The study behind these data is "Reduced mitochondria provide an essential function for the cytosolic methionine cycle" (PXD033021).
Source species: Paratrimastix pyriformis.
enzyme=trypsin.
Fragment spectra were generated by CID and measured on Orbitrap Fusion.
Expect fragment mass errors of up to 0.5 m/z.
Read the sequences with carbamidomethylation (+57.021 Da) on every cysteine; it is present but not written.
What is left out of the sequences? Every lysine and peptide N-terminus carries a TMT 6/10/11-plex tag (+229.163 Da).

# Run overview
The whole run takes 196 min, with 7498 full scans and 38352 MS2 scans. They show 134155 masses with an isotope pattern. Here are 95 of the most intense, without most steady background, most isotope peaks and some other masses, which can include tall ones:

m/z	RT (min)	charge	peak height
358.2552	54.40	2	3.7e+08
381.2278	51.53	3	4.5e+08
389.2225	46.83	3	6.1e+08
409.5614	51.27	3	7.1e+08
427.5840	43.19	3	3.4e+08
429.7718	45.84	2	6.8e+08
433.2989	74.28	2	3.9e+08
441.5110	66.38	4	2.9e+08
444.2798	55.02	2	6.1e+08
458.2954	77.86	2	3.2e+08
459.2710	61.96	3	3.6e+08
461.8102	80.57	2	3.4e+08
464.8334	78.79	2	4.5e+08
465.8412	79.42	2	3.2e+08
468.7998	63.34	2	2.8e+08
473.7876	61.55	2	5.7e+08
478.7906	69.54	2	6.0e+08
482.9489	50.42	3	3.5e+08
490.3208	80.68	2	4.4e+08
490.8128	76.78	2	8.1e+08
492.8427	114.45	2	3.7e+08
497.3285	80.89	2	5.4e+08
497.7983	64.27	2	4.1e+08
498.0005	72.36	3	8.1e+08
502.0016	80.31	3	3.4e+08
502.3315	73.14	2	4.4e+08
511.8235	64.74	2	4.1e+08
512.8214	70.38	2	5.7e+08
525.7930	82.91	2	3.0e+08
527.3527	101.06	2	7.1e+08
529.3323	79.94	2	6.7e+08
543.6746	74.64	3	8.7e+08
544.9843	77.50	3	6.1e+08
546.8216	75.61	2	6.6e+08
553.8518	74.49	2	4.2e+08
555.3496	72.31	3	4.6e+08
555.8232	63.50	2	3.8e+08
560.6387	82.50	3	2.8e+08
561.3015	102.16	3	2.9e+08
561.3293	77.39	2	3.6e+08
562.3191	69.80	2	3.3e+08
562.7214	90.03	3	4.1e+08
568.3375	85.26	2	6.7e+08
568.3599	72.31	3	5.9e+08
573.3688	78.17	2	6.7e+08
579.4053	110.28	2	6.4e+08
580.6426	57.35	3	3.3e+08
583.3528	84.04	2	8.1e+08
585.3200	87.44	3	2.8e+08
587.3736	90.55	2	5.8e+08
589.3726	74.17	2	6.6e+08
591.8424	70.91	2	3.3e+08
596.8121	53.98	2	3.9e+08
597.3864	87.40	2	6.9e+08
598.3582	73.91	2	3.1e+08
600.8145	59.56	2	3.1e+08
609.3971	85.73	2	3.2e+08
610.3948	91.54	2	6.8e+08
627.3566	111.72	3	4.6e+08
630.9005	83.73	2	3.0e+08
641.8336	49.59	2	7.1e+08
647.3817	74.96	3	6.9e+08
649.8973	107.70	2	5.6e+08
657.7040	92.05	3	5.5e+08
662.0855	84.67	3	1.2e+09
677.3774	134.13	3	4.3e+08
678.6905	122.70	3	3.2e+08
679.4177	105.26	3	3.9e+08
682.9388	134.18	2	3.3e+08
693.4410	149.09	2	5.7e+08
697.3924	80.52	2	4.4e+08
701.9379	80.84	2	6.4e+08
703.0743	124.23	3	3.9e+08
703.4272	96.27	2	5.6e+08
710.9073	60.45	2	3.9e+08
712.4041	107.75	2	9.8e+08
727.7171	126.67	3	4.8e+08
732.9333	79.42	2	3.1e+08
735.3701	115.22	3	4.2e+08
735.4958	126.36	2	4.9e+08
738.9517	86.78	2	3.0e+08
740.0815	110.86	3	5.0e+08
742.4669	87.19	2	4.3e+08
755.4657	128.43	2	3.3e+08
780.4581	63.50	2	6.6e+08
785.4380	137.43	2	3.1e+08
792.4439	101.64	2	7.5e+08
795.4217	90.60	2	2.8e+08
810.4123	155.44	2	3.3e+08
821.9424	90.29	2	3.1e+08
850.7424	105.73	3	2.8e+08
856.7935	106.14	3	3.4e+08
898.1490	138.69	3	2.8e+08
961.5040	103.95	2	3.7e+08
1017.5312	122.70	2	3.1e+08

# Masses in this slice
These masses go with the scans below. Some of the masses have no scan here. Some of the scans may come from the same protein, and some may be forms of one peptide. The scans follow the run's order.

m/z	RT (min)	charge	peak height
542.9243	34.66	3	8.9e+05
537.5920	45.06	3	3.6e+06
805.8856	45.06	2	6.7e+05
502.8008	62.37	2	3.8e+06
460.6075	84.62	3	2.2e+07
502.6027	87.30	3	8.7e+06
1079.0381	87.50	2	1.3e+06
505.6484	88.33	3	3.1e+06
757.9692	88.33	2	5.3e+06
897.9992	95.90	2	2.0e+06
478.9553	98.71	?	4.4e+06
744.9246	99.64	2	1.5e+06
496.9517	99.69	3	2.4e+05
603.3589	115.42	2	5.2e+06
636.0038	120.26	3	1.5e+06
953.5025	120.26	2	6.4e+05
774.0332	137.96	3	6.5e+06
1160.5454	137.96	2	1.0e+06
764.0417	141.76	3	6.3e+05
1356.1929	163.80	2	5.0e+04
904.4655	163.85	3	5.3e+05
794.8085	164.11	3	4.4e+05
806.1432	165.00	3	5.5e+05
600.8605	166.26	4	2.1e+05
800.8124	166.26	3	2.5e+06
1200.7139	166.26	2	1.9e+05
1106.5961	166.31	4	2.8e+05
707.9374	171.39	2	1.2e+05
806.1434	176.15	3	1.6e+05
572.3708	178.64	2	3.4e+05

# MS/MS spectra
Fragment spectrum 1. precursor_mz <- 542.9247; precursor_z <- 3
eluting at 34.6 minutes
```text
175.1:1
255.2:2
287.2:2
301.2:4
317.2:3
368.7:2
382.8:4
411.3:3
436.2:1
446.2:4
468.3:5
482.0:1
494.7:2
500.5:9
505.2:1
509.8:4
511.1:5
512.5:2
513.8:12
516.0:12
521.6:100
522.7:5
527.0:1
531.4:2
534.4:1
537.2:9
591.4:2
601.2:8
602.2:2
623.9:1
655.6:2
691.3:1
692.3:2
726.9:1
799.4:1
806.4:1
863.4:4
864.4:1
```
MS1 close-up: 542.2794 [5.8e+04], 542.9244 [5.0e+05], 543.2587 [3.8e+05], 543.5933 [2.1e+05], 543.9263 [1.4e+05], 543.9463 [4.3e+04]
Peaks accounted for: 317.2 [y3] | 863.4 [y8] | 513.8 [y9++] | 601.2 [b3] | 301.2 [b3++] | 411.3 [b5++] | 468.3 [b6++] | 591.4 [b8++] | 537.2 [precursor-H2O+++] | 602.2 [b3 13C] | 864.4 [y8 13C]
Best match: M[Oxidation]SHYGNM[Oxidation]VEAAR
P(correct): 99%
Runners-up: nothing close
Protein: glycine dehydrogenase (aminomethyl-transferring) (B0F465)

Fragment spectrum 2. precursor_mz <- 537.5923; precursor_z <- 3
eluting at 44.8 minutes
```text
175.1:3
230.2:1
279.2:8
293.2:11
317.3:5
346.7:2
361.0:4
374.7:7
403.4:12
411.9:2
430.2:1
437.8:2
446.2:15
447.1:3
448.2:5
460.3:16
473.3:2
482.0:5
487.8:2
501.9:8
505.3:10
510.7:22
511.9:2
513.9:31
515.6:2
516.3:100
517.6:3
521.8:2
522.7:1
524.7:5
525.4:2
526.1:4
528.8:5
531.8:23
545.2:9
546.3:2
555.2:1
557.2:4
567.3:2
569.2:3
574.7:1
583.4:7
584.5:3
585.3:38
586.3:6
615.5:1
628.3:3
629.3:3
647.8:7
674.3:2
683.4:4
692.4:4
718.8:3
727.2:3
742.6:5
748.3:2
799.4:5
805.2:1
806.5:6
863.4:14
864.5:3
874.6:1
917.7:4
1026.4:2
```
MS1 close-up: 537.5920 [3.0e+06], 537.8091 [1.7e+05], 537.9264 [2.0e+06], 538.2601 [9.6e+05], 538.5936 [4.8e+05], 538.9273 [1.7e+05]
Relative to scan 1, this peptide measures about 16.00 Da lighter. The peaks in common include scan 1's y3, y8 and y9++. Shifted by that mass, divided by the ion's charge: scan 1's b3 to 585.3, b3++ to 293.2, b5++ to 403.4, b6++ to 460.3, b8++ to 583.4.
Peaks accounted for: 175.1 [y1] | 317.3 [y3] | 446.2 [y4] | 545.2 [y5] | 692.4 [y6] | 806.5 [y7] | 863.4 [y8] | 513.9 [y9++] | 448.2 [b2] | 585.3 [b3] | 293.2 [b3++] | 748.3 [b4] | 374.7 [b4++] | 403.4 [b5++] | 460.3 [b6++] | 583.4 [b8++] | 647.8 [b9++] | 683.4 [b10++] | 718.8 [b11++] | 567.3 [b3-H2O] | 557.2 [a3] | 531.8 [precursor-H2O+++] | 447.1 [y4 13C] | 546.3 [y5 13C] | 586.3 [b3 13C] | 864.5 [y8 13C]
Best match: MSHYGNM[Oxidation]VEAAR
P(correct): 99%
Runners-up: nothing close
Protein: glycine dehydrogenase (aminomethyl-transferring) (B0F465)

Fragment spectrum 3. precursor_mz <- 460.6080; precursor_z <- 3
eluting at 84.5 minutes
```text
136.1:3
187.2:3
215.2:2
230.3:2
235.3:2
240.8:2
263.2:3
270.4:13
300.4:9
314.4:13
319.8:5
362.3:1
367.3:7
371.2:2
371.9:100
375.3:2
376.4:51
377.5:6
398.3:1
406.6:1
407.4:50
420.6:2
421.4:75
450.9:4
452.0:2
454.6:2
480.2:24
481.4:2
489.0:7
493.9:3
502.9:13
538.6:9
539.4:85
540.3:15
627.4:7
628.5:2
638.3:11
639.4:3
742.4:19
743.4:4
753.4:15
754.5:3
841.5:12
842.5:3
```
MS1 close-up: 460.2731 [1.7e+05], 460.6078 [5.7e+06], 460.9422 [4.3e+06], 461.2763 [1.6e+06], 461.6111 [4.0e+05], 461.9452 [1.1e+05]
Peaks accounted for: 376.4 [y1] | 539.4 [y2] | 270.4 [y2++] | 638.3 [y3] | 319.8 [y3++] | 753.4 [y4] | 450.9 [y5++] | 367.3 [b1] | 480.2 [b2] | 240.8 [b2++] | 627.4 [b3] | 314.4 [b3++] | 742.4 [b4] | 371.9 [b4++] | 841.5 [b5] | 421.4 [b5++] | 502.9 [b6++] | 493.9 [b6-H2O++] | 136.1 [immonium Y] | 377.5 [y1 13C] | 481.4 [b2 13C] | 540.3 [y2 13C] | 628.5 [b3 13C] | 639.4 [y3 13C] | 743.4 [b4 13C] | 754.5 [y4 13C] | 842.5 [b5 13C]
Best match: HIFDVYK
P(correct): 99%
Runners-up: nothing close
Protein: ATP-dependent RNA helicase (PAPYR_11923, A0ABQ8U2U5)

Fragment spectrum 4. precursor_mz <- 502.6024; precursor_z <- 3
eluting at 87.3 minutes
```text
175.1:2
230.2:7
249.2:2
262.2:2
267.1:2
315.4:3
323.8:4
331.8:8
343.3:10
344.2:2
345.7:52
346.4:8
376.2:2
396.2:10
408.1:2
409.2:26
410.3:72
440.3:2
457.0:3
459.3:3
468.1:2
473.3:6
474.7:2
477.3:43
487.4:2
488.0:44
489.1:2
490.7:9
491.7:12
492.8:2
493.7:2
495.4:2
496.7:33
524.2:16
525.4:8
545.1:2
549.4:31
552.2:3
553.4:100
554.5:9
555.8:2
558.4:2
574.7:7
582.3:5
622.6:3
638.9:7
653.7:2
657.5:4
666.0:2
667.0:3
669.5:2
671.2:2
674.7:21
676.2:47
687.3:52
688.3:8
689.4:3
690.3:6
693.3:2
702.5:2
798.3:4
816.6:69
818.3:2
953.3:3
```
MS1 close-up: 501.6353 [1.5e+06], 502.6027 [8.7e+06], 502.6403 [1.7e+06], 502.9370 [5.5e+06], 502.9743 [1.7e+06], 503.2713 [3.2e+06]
Peaks accounted for: 175.1 [y1] | 262.2 [y2] | 409.2 [y3] | 524.2 [y4] | 687.3 [y5] | 953.3 [y7] | 477.3 [y7++] | 582.3 [y9++] | 343.3 [b1] | 440.3 [b2] | 553.4 [b3] | 690.3 [b4] | 345.7 [b4++] | 410.3 [b5++] | 491.7 [b6++] | 549.4 [b7++] | 496.7 [precursor-H2O+++] | 554.5 [b3 13C] | 688.3 [y5 13C]
Best match: IPLHEYDFSR
P(correct): 99%
Runners-up: nothing close
Protein: ATP-dependent RNA helicase (PAPYR_11923, A0ABQ8U2U5)

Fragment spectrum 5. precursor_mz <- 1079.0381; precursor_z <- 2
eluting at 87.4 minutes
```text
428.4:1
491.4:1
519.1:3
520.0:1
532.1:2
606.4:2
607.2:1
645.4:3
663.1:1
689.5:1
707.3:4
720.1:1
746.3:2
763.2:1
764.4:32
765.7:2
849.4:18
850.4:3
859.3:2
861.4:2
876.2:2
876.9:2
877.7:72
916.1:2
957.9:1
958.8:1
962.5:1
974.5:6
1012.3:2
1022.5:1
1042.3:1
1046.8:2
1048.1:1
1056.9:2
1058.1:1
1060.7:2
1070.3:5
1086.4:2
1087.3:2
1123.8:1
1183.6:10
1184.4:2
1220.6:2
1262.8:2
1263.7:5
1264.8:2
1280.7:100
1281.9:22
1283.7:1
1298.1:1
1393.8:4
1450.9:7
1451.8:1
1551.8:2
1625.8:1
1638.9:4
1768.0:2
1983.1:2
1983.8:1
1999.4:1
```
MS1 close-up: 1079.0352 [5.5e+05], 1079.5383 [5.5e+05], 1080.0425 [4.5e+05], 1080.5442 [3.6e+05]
Peaks accounted for: 645.4 [y5] | 861.4 [y7] | 1086.4 [y9] | 1183.6 [y10] | 1280.7 [y11] | 1393.8 [y12] | 1450.9 [y13] | 1638.9 [y15] | 519.1 [b2] | 606.4 [b3] | 707.3 [b4] | 764.4 [b5] | 877.7 [b6] | 974.5 [b7] | 1262.8 [y11-H2O] | 1263.7 [y11-NH3] | 849.4 [a6] | 1070.3 [precursor-H2O++] | 520.0 [b2 13C] | 607.2 [b3 13C] | 1087.3 [y9 13C] | 1184.4 [y10 13C] | 1264.8 [y11-NH3 13C] | 1281.9 [y11 13C] | 1451.8 [y13 13C]
Best match: CESTGLPPPQSEIEVER
P(correct): 99%
Runners-up: nothing close
Protein: glycine dehydrogenase (aminomethyl-transferring) (B0F465)

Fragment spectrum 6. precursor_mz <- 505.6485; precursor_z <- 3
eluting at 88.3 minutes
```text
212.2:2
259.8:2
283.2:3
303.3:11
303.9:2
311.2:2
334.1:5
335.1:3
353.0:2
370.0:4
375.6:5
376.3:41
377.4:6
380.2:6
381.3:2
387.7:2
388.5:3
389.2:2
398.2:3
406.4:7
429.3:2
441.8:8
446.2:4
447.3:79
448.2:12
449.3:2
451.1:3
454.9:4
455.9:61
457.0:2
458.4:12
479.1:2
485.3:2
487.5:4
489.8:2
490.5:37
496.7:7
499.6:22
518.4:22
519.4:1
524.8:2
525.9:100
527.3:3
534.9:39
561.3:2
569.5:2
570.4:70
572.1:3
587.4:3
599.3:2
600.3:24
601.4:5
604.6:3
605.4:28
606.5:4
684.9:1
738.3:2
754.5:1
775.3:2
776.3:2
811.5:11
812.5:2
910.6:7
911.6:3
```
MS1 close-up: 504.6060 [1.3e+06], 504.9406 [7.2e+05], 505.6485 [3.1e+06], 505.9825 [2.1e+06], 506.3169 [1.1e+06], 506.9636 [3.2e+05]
Peaks accounted for: 376.3 [y1] | 447.3 [y2] | 518.4 [y3] | 605.4 [y4] | 458.4 [y8++] | 600.3 [b4] | 754.5 [b6] | 811.5 [b7] | 406.4 [b7++] | 910.6 [b8] | 455.9 [b8++] | 534.9 [b10++] | 570.4 [b11++] | 587.4 [y4-H2O] | 490.5 [b9-H2O++] | 525.9 [b10-H2O++] | 303.3 [a1 or y4++] | 377.4 [y1 13C] | 448.2 [y2 13C] | 519.4 [y3 13C] | 601.4 [b4 13C] | 606.5 [y4 13C] | 812.5 [b7 13C] | 911.6 [b8 13C]
Best match: TVGLPGGVSAAK
P(correct): 99%
Runners-up: nothing close
Protein: glycine dehydrogenase (aminomethyl-transferring) (B0F465)

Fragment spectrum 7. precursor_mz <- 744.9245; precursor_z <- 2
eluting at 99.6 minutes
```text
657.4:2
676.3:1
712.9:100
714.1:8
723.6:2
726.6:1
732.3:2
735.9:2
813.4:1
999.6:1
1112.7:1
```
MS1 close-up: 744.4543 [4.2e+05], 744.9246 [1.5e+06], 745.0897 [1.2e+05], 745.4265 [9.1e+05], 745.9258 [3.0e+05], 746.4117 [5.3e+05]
Peaks accounted for: 657.4 [y6] | 714.1 [y7] | 735.9 [precursor-H2O++]
Best match: M[Oxidation]LGEVGLQGLAR
P(correct): 90%
Runners-up: nothing close
Protein: glycine dehydrogenase (aminomethyl-transferring) (B0F465)

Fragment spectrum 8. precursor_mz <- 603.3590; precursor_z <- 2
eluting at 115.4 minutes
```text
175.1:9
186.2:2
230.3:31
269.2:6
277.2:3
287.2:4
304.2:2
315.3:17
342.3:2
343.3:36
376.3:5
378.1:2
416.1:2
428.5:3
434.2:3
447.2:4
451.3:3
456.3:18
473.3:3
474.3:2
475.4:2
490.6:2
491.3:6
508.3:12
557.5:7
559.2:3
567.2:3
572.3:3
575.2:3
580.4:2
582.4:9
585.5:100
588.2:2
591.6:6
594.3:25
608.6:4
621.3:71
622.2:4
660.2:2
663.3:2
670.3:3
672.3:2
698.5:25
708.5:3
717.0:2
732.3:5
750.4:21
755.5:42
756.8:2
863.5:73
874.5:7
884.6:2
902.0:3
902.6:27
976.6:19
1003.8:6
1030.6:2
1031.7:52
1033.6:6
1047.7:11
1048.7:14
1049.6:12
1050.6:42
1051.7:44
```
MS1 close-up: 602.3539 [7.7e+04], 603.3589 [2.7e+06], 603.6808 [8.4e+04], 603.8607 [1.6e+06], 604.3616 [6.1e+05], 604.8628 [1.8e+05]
Peaks accounted for: 175.1 [y1] | 304.2 [y2] | 451.3 [y3] | 508.3 [y4] | 621.3 [y5] | 750.4 [y6] | 863.5 [y7] | 343.3 [b1] | 456.3 [b2] | 585.5 [b3] | 698.5 [b4] | 755.5 [b5] | 902.6 [b6] | 1031.7 [b7] | 287.2 [y2-NH3] | 434.2 [y3-NH3] | 491.3 [y4-NH3] | 884.6 [b6-H2O] | 315.3 [a1] | 557.5 [a3] | 594.3 [precursor-H2O++] | 622.2 [y5 13C]
Best match: ILEIGFER
P(correct): 99%
Runners-up: nothing close
Protein: ATP-dependent RNA helicase (PAPYR_11923, A0ABQ8U2U5)

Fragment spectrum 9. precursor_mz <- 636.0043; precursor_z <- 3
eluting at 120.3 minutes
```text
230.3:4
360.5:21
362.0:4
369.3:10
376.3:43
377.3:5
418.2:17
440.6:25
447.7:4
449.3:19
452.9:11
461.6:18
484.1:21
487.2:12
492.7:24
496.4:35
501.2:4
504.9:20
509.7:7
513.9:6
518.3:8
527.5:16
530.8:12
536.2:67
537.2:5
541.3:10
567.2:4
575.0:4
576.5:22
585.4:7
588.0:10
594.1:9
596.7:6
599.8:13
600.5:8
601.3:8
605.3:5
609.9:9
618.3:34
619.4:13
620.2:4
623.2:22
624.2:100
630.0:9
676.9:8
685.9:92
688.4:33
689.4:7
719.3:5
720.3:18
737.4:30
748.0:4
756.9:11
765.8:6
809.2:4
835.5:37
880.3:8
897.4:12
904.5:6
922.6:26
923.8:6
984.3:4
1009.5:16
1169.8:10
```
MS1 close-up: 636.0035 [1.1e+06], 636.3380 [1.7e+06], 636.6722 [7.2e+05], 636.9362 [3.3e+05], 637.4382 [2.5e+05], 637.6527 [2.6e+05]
Peaks accounted for: 376.3 [y1] | 536.2 [y2] | 623.2 [y3] | 737.4 [y4] | 369.3 [y4++] | 897.4 [y5] | 449.3 [y5++] | 984.3 [y6] | 492.7 [y6++] | 609.9 [y8++] | 541.3 [b3] | 688.4 [b4] | 835.5 [b5] | 418.2 [b5++] | 922.6 [b6] | 1009.5 [b7] | 585.4 [b8++] | 685.9 [b10++] | 765.8 [b11++] | 518.3 [y2-H2O] | 605.3 [y3-H2O] | 719.3 [y4-H2O] | 720.3 [y4-NH3] | 880.3 [y5-NH3] | 904.5 [b6-H2O] | 452.9 [b6-H2O++] | 496.4 [b7-H2O++] | 576.5 [b8-H2O++] | 676.9 [b10-H2O++] | 756.9 [b11-H2O++] | 630.0 [precursor-H2O+++] | 377.3 [y1 13C] | 537.2 [y2 13C] | 689.4 [b4 13C] | 923.8 [b6 13C]
Best match: VIVFFSSCNSCK
P(correct): 99%
Runners-up: nothing close
Protein: ATP-dependent RNA helicase (PAPYR_11923, A0ABQ8U2U5)

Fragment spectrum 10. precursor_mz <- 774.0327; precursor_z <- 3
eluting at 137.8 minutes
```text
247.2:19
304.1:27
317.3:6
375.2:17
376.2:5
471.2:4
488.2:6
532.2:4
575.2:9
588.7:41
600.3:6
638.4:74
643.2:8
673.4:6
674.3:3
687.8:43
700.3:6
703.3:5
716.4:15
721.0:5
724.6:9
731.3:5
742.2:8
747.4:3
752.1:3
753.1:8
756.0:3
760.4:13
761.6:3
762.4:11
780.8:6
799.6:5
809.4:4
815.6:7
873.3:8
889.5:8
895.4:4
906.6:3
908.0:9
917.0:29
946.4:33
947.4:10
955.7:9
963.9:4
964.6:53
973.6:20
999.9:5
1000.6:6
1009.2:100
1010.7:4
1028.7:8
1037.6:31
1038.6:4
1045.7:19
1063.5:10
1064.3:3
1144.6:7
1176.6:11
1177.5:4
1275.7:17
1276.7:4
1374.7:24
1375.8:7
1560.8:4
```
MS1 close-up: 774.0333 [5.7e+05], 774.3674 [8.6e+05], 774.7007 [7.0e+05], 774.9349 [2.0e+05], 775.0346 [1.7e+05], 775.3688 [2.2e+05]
Peaks accounted for: 247.2 [y2] | 304.1 [y3] | 375.2 [y4] | 488.2 [y5] | 575.2 [y6] | 703.3 [y7] | 760.4 [y8] | 889.5 [y9] | 946.4 [y10] | 1144.6 [y12] | 317.3 [b1] | 471.2 [b3] | 600.3 [b4] | 1063.5 [b8] | 1176.6 [b9] | 588.7 [b9++] | 1275.7 [b10] | 638.4 [b10++] | 1374.7 [b11] | 687.8 [b11++] | 716.4 [b12++] | 1560.8 [b13] | 780.8 [b13++] | 809.4 [b14++] | 917.0 [b16++] | 973.6 [b17++] | 1009.2 [b18++] | 1037.6 [b19++] | 908.0 [b16-H2O++] | 964.6 [b17-H2O++] | 376.2 [y4 13C] | 947.4 [y10 13C] | 1064.3 [b8 13C] | 1177.5 [b9 13C] | 1276.7 [b10 13C] | 1375.8 [b11 13C]
Best match: SPGEMGCDIVVGEGQSLAGPM
P(correct): 99%
Runners-up: nothing close
Protein: glycine dehydrogenase (aminomethyl-transferring) (B0F465)

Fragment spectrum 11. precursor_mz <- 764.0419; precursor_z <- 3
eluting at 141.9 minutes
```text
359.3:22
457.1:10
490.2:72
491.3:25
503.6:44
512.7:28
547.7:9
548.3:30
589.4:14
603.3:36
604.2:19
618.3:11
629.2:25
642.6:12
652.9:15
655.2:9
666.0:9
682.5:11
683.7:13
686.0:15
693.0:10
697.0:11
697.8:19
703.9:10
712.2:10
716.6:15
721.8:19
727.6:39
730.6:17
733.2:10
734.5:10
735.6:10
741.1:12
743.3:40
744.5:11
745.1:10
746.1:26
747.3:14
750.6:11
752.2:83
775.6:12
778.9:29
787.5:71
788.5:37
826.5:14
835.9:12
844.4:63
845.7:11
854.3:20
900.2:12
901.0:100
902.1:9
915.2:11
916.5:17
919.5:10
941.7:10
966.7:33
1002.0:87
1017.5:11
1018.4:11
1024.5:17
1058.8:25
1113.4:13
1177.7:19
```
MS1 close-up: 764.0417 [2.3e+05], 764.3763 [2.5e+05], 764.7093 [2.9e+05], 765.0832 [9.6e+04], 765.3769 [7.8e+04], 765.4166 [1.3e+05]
Peaks accounted for: 359.3 [y3] | 490.2 [y4] | 603.3 [y5] | 716.6 [y6] | 787.5 [y7] | 916.5 [y8] | 1017.5 [y9] | 1177.7 [y10] | 589.4 [y10++] | 682.5 [b4] | 854.3 [b6] | 1113.4 [b9] | 752.2 [b12++] | 844.4 [b14++] | 901.0 [b15++] | 966.7 [b16++] | 1002.0 [b17++] | 1058.8 [b18++] | 1024.5 [b8-H2O] | 743.3 [b12-H2O++] | 788.5 [y7 13C]
Best match: ASMYDGSTACTEAILMALR
P(correct): 99%
Runners-up: nothing close
Protein: glycine dehydrogenase (aminomethyl-transferring) (B0F465)

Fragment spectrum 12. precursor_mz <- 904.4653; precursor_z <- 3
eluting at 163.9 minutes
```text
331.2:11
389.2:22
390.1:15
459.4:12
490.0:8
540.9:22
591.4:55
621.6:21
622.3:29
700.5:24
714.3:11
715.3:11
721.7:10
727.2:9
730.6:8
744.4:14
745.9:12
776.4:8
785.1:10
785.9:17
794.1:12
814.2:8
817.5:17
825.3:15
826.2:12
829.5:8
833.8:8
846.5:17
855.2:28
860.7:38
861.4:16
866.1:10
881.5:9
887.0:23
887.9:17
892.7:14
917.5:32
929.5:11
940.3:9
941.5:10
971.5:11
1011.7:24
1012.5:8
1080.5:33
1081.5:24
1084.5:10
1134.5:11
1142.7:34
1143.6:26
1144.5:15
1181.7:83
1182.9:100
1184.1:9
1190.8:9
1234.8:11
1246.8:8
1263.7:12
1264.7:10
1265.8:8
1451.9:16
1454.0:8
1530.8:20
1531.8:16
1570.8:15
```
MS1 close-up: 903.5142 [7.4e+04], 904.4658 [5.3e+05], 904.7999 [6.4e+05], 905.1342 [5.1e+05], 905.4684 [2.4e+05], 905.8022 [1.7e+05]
Peaks accounted for: 331.2 [y3] | 730.6 [y7] | 817.5 [y8] | 1142.7 [y11] | 1530.8 [y14] | 846.5 [b5] | 917.5 [b6] | 459.4 [b6++] | 1080.5 [b7] | 540.9 [b7++] | 1181.7 [b8] | 591.4 [b8++] | 833.8 [b12++] | 1134.5 [b18++] | 829.5 [b5-NH3] | 776.4 [b11-H2O++] | 1081.5 [b7 13C] | 1143.6 [y11 13C] | 1531.8 [y14 13C]
Best match: SEWLTAYTPYQPEVSQGTLQAL
P(correct): 90%
Runners-up: nothing close
Protein: glycine dehydrogenase (aminomethyl-transferring) (B0F465)

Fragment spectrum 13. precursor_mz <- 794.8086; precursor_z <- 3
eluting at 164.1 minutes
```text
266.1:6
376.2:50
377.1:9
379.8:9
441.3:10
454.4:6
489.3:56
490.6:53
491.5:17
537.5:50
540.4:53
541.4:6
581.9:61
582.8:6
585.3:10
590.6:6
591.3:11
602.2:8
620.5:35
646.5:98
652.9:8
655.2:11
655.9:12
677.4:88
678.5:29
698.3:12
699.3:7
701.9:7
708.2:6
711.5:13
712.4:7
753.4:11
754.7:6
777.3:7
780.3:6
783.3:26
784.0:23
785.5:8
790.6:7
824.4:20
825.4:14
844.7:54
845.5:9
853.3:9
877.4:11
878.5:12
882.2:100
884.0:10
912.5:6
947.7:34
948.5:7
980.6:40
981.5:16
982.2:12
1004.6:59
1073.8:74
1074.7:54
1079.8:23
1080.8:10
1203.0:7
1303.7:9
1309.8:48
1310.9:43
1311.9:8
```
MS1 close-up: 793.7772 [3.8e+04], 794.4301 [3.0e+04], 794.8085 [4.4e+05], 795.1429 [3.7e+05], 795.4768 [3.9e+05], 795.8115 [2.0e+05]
Peaks accounted for: 376.2 [y1] | 489.3 [y2] | 620.5 [y3] | 677.4 [y4] | 790.6 [y5] | 877.4 [y6] | 1073.8 [y8] | 537.5 [y8++] | 1303.7 [y10] | 701.9 [y11++] | 780.3 [y13++] | 711.5 [b5] | 824.4 [b6] | 441.3 [b7++] | 980.6 [b8] | 1079.8 [b9] | 540.4 [b9++] | 591.3 [b10++] | 1309.8 [b11] | 655.9 [b11++] | 753.4 [b13++] | 882.2 [b16++] | 947.7 [b17++] | 884.0 [y15-H2O++] | 581.9 [b10-H2O++] | 646.5 [b11-H2O++] | 844.7 [b15-H2O++] | 377.1 [y1 13C] | 678.5 [y4 13C] | 712.4 [b5 13C] | 825.4 [b6 13C] | 981.5 [b8 13C] | 1074.7 [y8 13C] | 1080.8 [b9 13C] | 1310.9 [b11 13C]
Best match: N[Ammonia-loss]GTLLIGVVTEPVSLGMIK
P(correct): 70%
Runners-up: other 30%
Protein: glycine dehydrogenase (aminomethyl-transferring) (B0F465), if the peptide is right

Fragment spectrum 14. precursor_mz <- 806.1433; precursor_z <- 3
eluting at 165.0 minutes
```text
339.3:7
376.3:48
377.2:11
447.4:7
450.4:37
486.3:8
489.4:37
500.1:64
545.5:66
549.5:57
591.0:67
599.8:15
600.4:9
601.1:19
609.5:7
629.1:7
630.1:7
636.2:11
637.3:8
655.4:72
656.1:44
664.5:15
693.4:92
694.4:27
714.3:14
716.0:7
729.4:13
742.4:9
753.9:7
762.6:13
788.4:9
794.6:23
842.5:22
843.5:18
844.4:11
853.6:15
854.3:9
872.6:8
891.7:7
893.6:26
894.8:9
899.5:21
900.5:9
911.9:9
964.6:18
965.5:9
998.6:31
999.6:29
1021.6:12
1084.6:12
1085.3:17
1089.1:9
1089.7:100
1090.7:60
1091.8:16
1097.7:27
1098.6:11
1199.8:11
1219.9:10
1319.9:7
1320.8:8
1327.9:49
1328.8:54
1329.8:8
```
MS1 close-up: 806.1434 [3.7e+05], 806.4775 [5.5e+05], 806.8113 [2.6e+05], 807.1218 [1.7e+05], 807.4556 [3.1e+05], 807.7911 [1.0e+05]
Peaks accounted for: 376.3 [y1] | 489.4 [y2] | 693.4 [y4] | 893.6 [y6] | 447.4 [y6++] | 1089.7 [y8] | 545.5 [y8++] | 1319.9 [y10] | 729.4 [b5] | 842.5 [b6] | 899.5 [b7] | 450.4 [b7++] | 998.6 [b8] | 500.1 [b8++] | 1097.7 [b9] | 549.5 [b9++] | 599.8 [b10++] | 1327.9 [b11] | 664.5 [b11++] | 762.6 [b13++] | 964.6 [b17++] | 486.3 [b3-NH3] | 591.0 [b10-H2O++] | 655.4 [b11-H2O++] | 853.6 [b15-H2O++] | 788.4 [y5-H2O or y13++] | 377.2 [y1 13C] | 694.4 [y4 13C] | 894.8 [y6 13C] | 900.5 [b7 13C] | 1090.7 [y8 13C] | 1098.6 [b9 13C]
Best match: N[Deamidated]GTLLIGVVTEPVSLGM[Oxidation]IK
P(correct): 90%
Runners-up: nothing close
Protein: glycine dehydrogenase (aminomethyl-transferring) (B0F465)

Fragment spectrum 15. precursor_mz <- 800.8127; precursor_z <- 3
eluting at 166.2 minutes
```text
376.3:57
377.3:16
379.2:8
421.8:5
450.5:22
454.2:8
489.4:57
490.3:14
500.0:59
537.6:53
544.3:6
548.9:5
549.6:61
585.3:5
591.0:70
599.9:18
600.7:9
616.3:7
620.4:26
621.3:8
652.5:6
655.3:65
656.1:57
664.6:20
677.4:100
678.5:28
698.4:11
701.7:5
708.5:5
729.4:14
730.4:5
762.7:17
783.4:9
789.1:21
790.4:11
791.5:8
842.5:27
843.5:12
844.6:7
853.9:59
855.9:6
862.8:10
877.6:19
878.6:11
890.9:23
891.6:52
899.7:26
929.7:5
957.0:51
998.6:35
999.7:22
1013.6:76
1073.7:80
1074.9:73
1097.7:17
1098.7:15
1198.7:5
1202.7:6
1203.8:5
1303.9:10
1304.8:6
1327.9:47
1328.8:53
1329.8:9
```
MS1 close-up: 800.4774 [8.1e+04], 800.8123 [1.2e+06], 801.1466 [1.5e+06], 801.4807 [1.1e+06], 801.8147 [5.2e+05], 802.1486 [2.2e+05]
Compared with scan 14, this peptide measures about 15.99 Da lighter. Shared peaks include scan 14's b9, b9++, b10++, b11, b11++, b13++, y1 and y2. Moved by the same mass, divided by the ion's charge: scan 14's b17++ to 957.0, y4 to 677.4, y6 to 877.6, y8 to 1073.7, y8++ to 537.6.
Peaks accounted for: 376.3 [y1] | 489.4 [y2] | 620.4 [y3] | 677.4 [y4] | 790.4 [y5] | 877.6 [y6] | 1073.7 [y8] | 537.6 [y8++] | 1202.7 [y9] | 1303.9 [y10] | 652.5 [y10++] | 616.3 [b4] | 729.4 [b5] | 842.5 [b6] | 899.7 [b7] | 450.5 [b7++] | 998.6 [b8] | 1097.7 [b9] | 549.6 [b9++] | 1198.7 [b10] | 599.9 [b10++] | 1327.9 [b11] | 664.6 [b11++] | 762.7 [b13++] | 862.8 [b15++] | 890.9 [b16++] | 957.0 [b17++] | 591.0 [b10-H2O++] | 655.3 [b11-H2O++] | 377.3 [y1 13C] | 490.3 [y2 13C] | 621.3 [y3 13C] | 678.5 [y4 13C] | 730.4 [b5 13C] | 843.5 [b6 13C] | 878.6 [y6 13C] | 999.7 [b8 13C] | 1203.8 [y9 13C] | 1304.8 [y10 13C]
Best match: N[Deamidated]GTLLIGVVTEPVSLGMIK
P(correct): 90%
Runners-up: nothing close
Protein: glycine dehydrogenase (aminomethyl-transferring) (B0F465)

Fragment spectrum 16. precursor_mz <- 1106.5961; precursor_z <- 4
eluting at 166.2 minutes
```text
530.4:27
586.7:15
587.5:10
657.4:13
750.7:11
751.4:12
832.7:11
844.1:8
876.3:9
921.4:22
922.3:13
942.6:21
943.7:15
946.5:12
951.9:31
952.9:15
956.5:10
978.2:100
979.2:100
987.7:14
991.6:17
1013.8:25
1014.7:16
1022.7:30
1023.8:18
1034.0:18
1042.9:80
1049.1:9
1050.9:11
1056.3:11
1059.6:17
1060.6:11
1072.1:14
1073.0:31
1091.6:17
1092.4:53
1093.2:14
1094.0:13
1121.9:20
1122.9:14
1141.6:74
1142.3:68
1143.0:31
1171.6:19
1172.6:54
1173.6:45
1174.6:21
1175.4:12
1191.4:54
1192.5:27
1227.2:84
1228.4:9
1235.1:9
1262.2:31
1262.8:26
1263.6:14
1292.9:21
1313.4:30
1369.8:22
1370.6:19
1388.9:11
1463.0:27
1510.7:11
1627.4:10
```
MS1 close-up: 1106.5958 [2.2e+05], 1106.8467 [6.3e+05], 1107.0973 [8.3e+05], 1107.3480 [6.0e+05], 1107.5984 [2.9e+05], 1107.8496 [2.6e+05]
Peaks accounted for: 657.4 [y4] | 978.2 [y16++] | 1091.6 [y18++] | 1141.6 [y19++] | 1262.2 [y22++] | 946.5 [b7] | 1059.6 [b8] | 1172.6 [b9] | 1022.7 [b18++] | 1072.1 [b19++] | 1121.9 [b20++] | 1235.1 [b22++ or y33-H2O+++] | 1060.6 [b8 13C] | 1173.6 [b9 13C]
Best match: DVTGTENLISQLDANTAAVVVQNPTVFGHVIDM[Oxidation]APLAK
P(correct): 90%
Runners-up: nothing close
Protein: glycine dehydrogenase (aminomethyl-transferring) (B0F465)

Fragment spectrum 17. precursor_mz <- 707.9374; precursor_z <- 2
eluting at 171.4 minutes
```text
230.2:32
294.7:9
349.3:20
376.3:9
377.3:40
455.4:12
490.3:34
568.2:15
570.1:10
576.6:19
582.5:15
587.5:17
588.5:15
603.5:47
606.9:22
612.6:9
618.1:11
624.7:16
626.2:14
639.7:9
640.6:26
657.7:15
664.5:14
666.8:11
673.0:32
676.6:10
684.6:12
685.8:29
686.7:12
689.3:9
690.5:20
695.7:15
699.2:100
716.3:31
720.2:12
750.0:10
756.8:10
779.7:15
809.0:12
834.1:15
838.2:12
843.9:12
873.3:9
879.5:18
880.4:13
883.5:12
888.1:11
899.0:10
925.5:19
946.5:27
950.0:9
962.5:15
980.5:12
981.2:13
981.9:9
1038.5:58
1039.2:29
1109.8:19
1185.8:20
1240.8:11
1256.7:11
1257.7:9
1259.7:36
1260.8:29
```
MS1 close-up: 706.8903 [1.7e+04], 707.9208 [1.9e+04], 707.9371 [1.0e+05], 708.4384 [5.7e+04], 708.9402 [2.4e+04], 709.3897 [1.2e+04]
Peaks accounted for: 925.5 [y7] | 1038.5 [y8] | 377.3 [b1] | 490.3 [b2] | 603.5 [b3] | 716.3 [b4] | 879.5 [b5] | 980.5 [b6] | 1240.8 [b8] | 962.5 [b6-H2O] | 880.4 [b5 13C]
Best match: FLLLYTFLR
P(correct): 99%
Runners-up: nothing close
Protein: ATP-dependent RNA helicase (PAPYR_11923, A0ABQ8U2U5)

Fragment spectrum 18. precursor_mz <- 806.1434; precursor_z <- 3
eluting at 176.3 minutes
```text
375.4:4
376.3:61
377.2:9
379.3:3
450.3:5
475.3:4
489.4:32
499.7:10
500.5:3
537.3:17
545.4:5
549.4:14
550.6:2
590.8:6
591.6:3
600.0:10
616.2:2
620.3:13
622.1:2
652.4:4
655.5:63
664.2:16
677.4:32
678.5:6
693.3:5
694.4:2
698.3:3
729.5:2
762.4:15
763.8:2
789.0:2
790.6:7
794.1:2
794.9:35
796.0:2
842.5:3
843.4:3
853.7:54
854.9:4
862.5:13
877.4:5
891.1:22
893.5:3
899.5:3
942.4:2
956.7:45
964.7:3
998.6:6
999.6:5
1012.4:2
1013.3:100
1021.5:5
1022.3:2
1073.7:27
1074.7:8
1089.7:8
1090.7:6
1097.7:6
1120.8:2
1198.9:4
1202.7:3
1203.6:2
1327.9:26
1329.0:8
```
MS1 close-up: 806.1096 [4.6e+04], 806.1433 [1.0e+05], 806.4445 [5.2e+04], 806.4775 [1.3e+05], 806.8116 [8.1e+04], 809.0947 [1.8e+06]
Same precursor as scan 14, but 11 min later. Shared peaks include that scan's b11, b11++, b13++, b17++, y1, y2, y6 and y8.
Peaks accounted for: 376.3 [y1] | 489.4 [y2] | 893.5 [y6] | 1089.7 [y8] | 729.5 [b5] | 842.5 [b6] | 899.5 [b7] | 998.6 [b8] | 1097.7 [b9] | 549.4 [b9++] | 1198.9 [b10] | 600.0 [b10++] | 1327.9 [b11] | 664.2 [b11++] | 762.4 [b13++] | 862.5 [b15++] | 891.1 [b16++] | 964.7 [b17++] | 655.5 [b11-H2O++] | 853.7 [b15-H2O++] | 475.3 [a3] | 377.2 [y1 13C] | 999.6 [b8 13C] | 1090.7 [y8 13C] | 1329.0 [b11 13C]
Best match: N[Deamidated]GTLLIGVVTEPVSLGM[Oxidation]IK
P(correct): 90%
Runners-up: nothing close
Protein: glycine dehydrogenase (aminomethyl-transferring) (B0F465)

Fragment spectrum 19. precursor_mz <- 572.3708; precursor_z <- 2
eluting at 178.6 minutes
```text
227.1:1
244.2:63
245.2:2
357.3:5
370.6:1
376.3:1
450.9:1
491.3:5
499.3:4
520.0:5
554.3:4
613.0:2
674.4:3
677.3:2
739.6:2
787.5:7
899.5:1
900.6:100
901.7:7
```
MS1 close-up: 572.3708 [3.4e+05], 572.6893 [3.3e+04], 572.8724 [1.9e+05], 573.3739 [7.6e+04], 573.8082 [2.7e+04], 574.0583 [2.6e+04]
Peaks accounted for: 244.2 [y2] | 357.3 [y3] | 674.4 [b4] | 787.5 [b5] | 900.6 [b6] | 499.3 [a3] | 901.7 [b6 13C]
Best match: ALLFLLPQ
P(correct): 75%
Runners-up: other 25%
Protein: ATP-dependent RNA helicase (PAPYR_11923, A0ABQ8U2U5), if the peptide is right

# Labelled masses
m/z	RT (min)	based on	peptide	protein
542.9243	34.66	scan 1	M[Oxidation]SHYGNM[Oxidation]VEAAR	glycine dehydrogenase (aminomethyl-transferring) (B0F465)
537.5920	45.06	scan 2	MSHYGNM[Oxidation]VEAAR	glycine dehydrogenase (aminomethyl-transferring) (B0F465)
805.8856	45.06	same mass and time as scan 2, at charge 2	MSHYGNM[Oxidation]VEAAR	glycine dehydrogenase (aminomethyl-transferring) (B0F465)
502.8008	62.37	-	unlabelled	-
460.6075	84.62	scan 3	HIFDVYK	ATP-dependent RNA helicase (A0ABQ8U2U5)
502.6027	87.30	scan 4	IPLHEYDFSR	ATP-dependent RNA helicase (A0ABQ8U2U5)
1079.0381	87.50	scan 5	CESTGLPPPQSEIEVER	glycine dehydrogenase (aminomethyl-transferring) (B0F465)
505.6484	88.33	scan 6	TVGLPGGVSAAK	glycine dehydrogenase (aminomethyl-transferring) (B0F465)
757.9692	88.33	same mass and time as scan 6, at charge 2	TVGLPGGVSAAK	glycine dehydrogenase (aminomethyl-transferring) (B0F465)
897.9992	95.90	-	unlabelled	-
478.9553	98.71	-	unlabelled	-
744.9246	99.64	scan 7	M[Oxidation]LGEVGLQGLAR	glycine dehydrogenase (aminomethyl-transferring) (B0F465)
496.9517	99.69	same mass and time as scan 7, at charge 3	M[Oxidation]LGEVGLQGLAR	glycine dehydrogenase (aminomethyl-transferring) (B0F465)
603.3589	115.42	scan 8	ILEIGFER	ATP-dependent RNA helicase (A0ABQ8U2U5)
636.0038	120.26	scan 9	VIVFFSSCNSCK	ATP-dependent RNA helicase (A0ABQ8U2U5)
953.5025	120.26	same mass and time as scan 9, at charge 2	VIVFFSSCNSCK	ATP-dependent RNA helicase (A0ABQ8U2U5)
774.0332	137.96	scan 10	SPGEMGCDIVVGEGQSLAGPM	glycine dehydrogenase (aminomethyl-transferring) (B0F465)
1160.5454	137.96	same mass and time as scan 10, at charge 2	SPGEMGCDIVVGEGQSLAGPM	glycine dehydrogenase (aminomethyl-transferring) (B0F465)
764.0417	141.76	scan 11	ASMYDGSTACTEAILMALR	glycine dehydrogenase (aminomethyl-transferring) (B0F465)
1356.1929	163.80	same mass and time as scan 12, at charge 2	SEWLTAYTPYQPEVSQGTLQAL	glycine dehydrogenase (aminomethyl-transferring) (B0F465)
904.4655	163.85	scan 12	SEWLTAYTPYQPEVSQGTLQAL	glycine dehydrogenase (aminomethyl-transferring) (B0F465)
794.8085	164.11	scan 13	N[Ammonia-loss]GTLLIGVVTEPVSLGMIK (uncertain)	glycine dehydrogenase (aminomethyl-transferring) (B0F465), if the peptide is right
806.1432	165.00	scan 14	N[Deamidated]GTLLIGVVTEPVSLGM[Oxidation]IK	glycine dehydrogenase (aminomethyl-transferring) (B0F465)
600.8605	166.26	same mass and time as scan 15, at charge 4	N[Deamidated]GTLLIGVVTEPVSLGMIK	glycine dehydrogenase (aminomethyl-transferring) (B0F465)
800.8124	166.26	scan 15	N[Deamidated]GTLLIGVVTEPVSLGMIK	glycine dehydrogenase (aminomethyl-transferring) (B0F465)
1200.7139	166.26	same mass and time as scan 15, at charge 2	N[Deamidated]GTLLIGVVTEPVSLGMIK	glycine dehydrogenase (aminomethyl-transferring) (B0F465)
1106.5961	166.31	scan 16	DVTGTENLISQLDANTAAVVVQNPTVFGHVIDM[Oxidation]APLAK	glycine dehydrogenase (aminomethyl-transferring) (B0F465)
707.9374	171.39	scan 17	FLLLYTFLR	ATP-dependent RNA helicase (A0ABQ8U2U5)
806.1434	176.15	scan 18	N[Deamidated]GTLLIGVVTEPVSLGM[Oxidation]IK	glycine dehydrogenase (aminomethyl-transferring) (B0F465)
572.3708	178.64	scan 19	ALLFLLPQ (uncertain)	ATP-dependent RNA helicase (A0ABQ8U2U5), if the peptide is right

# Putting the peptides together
- Scans 1, 2, 5, 6, 7, 10, 11, 12, 14, 15, 16 and 18: 9 peptides of glycine dehydrogenase (aminomethyl-transferring) (B0F465). These scans cover residues 50-66, 105-126, 144-162, 190-239, 244-283, 357-368 and 399-410 of its 462 residues. Scan 13 may belong here too.
- Scans 3, 4, 8, 9 and 17: 5 peptides of ATP-dependent RNA helicase (PAPYR_11923, A0ABQ8U2U5). These scans cover residues 4-11, 65-73, 80-91, 198-207 and 249-255 of its 352 residues. Scan 19 may belong here too.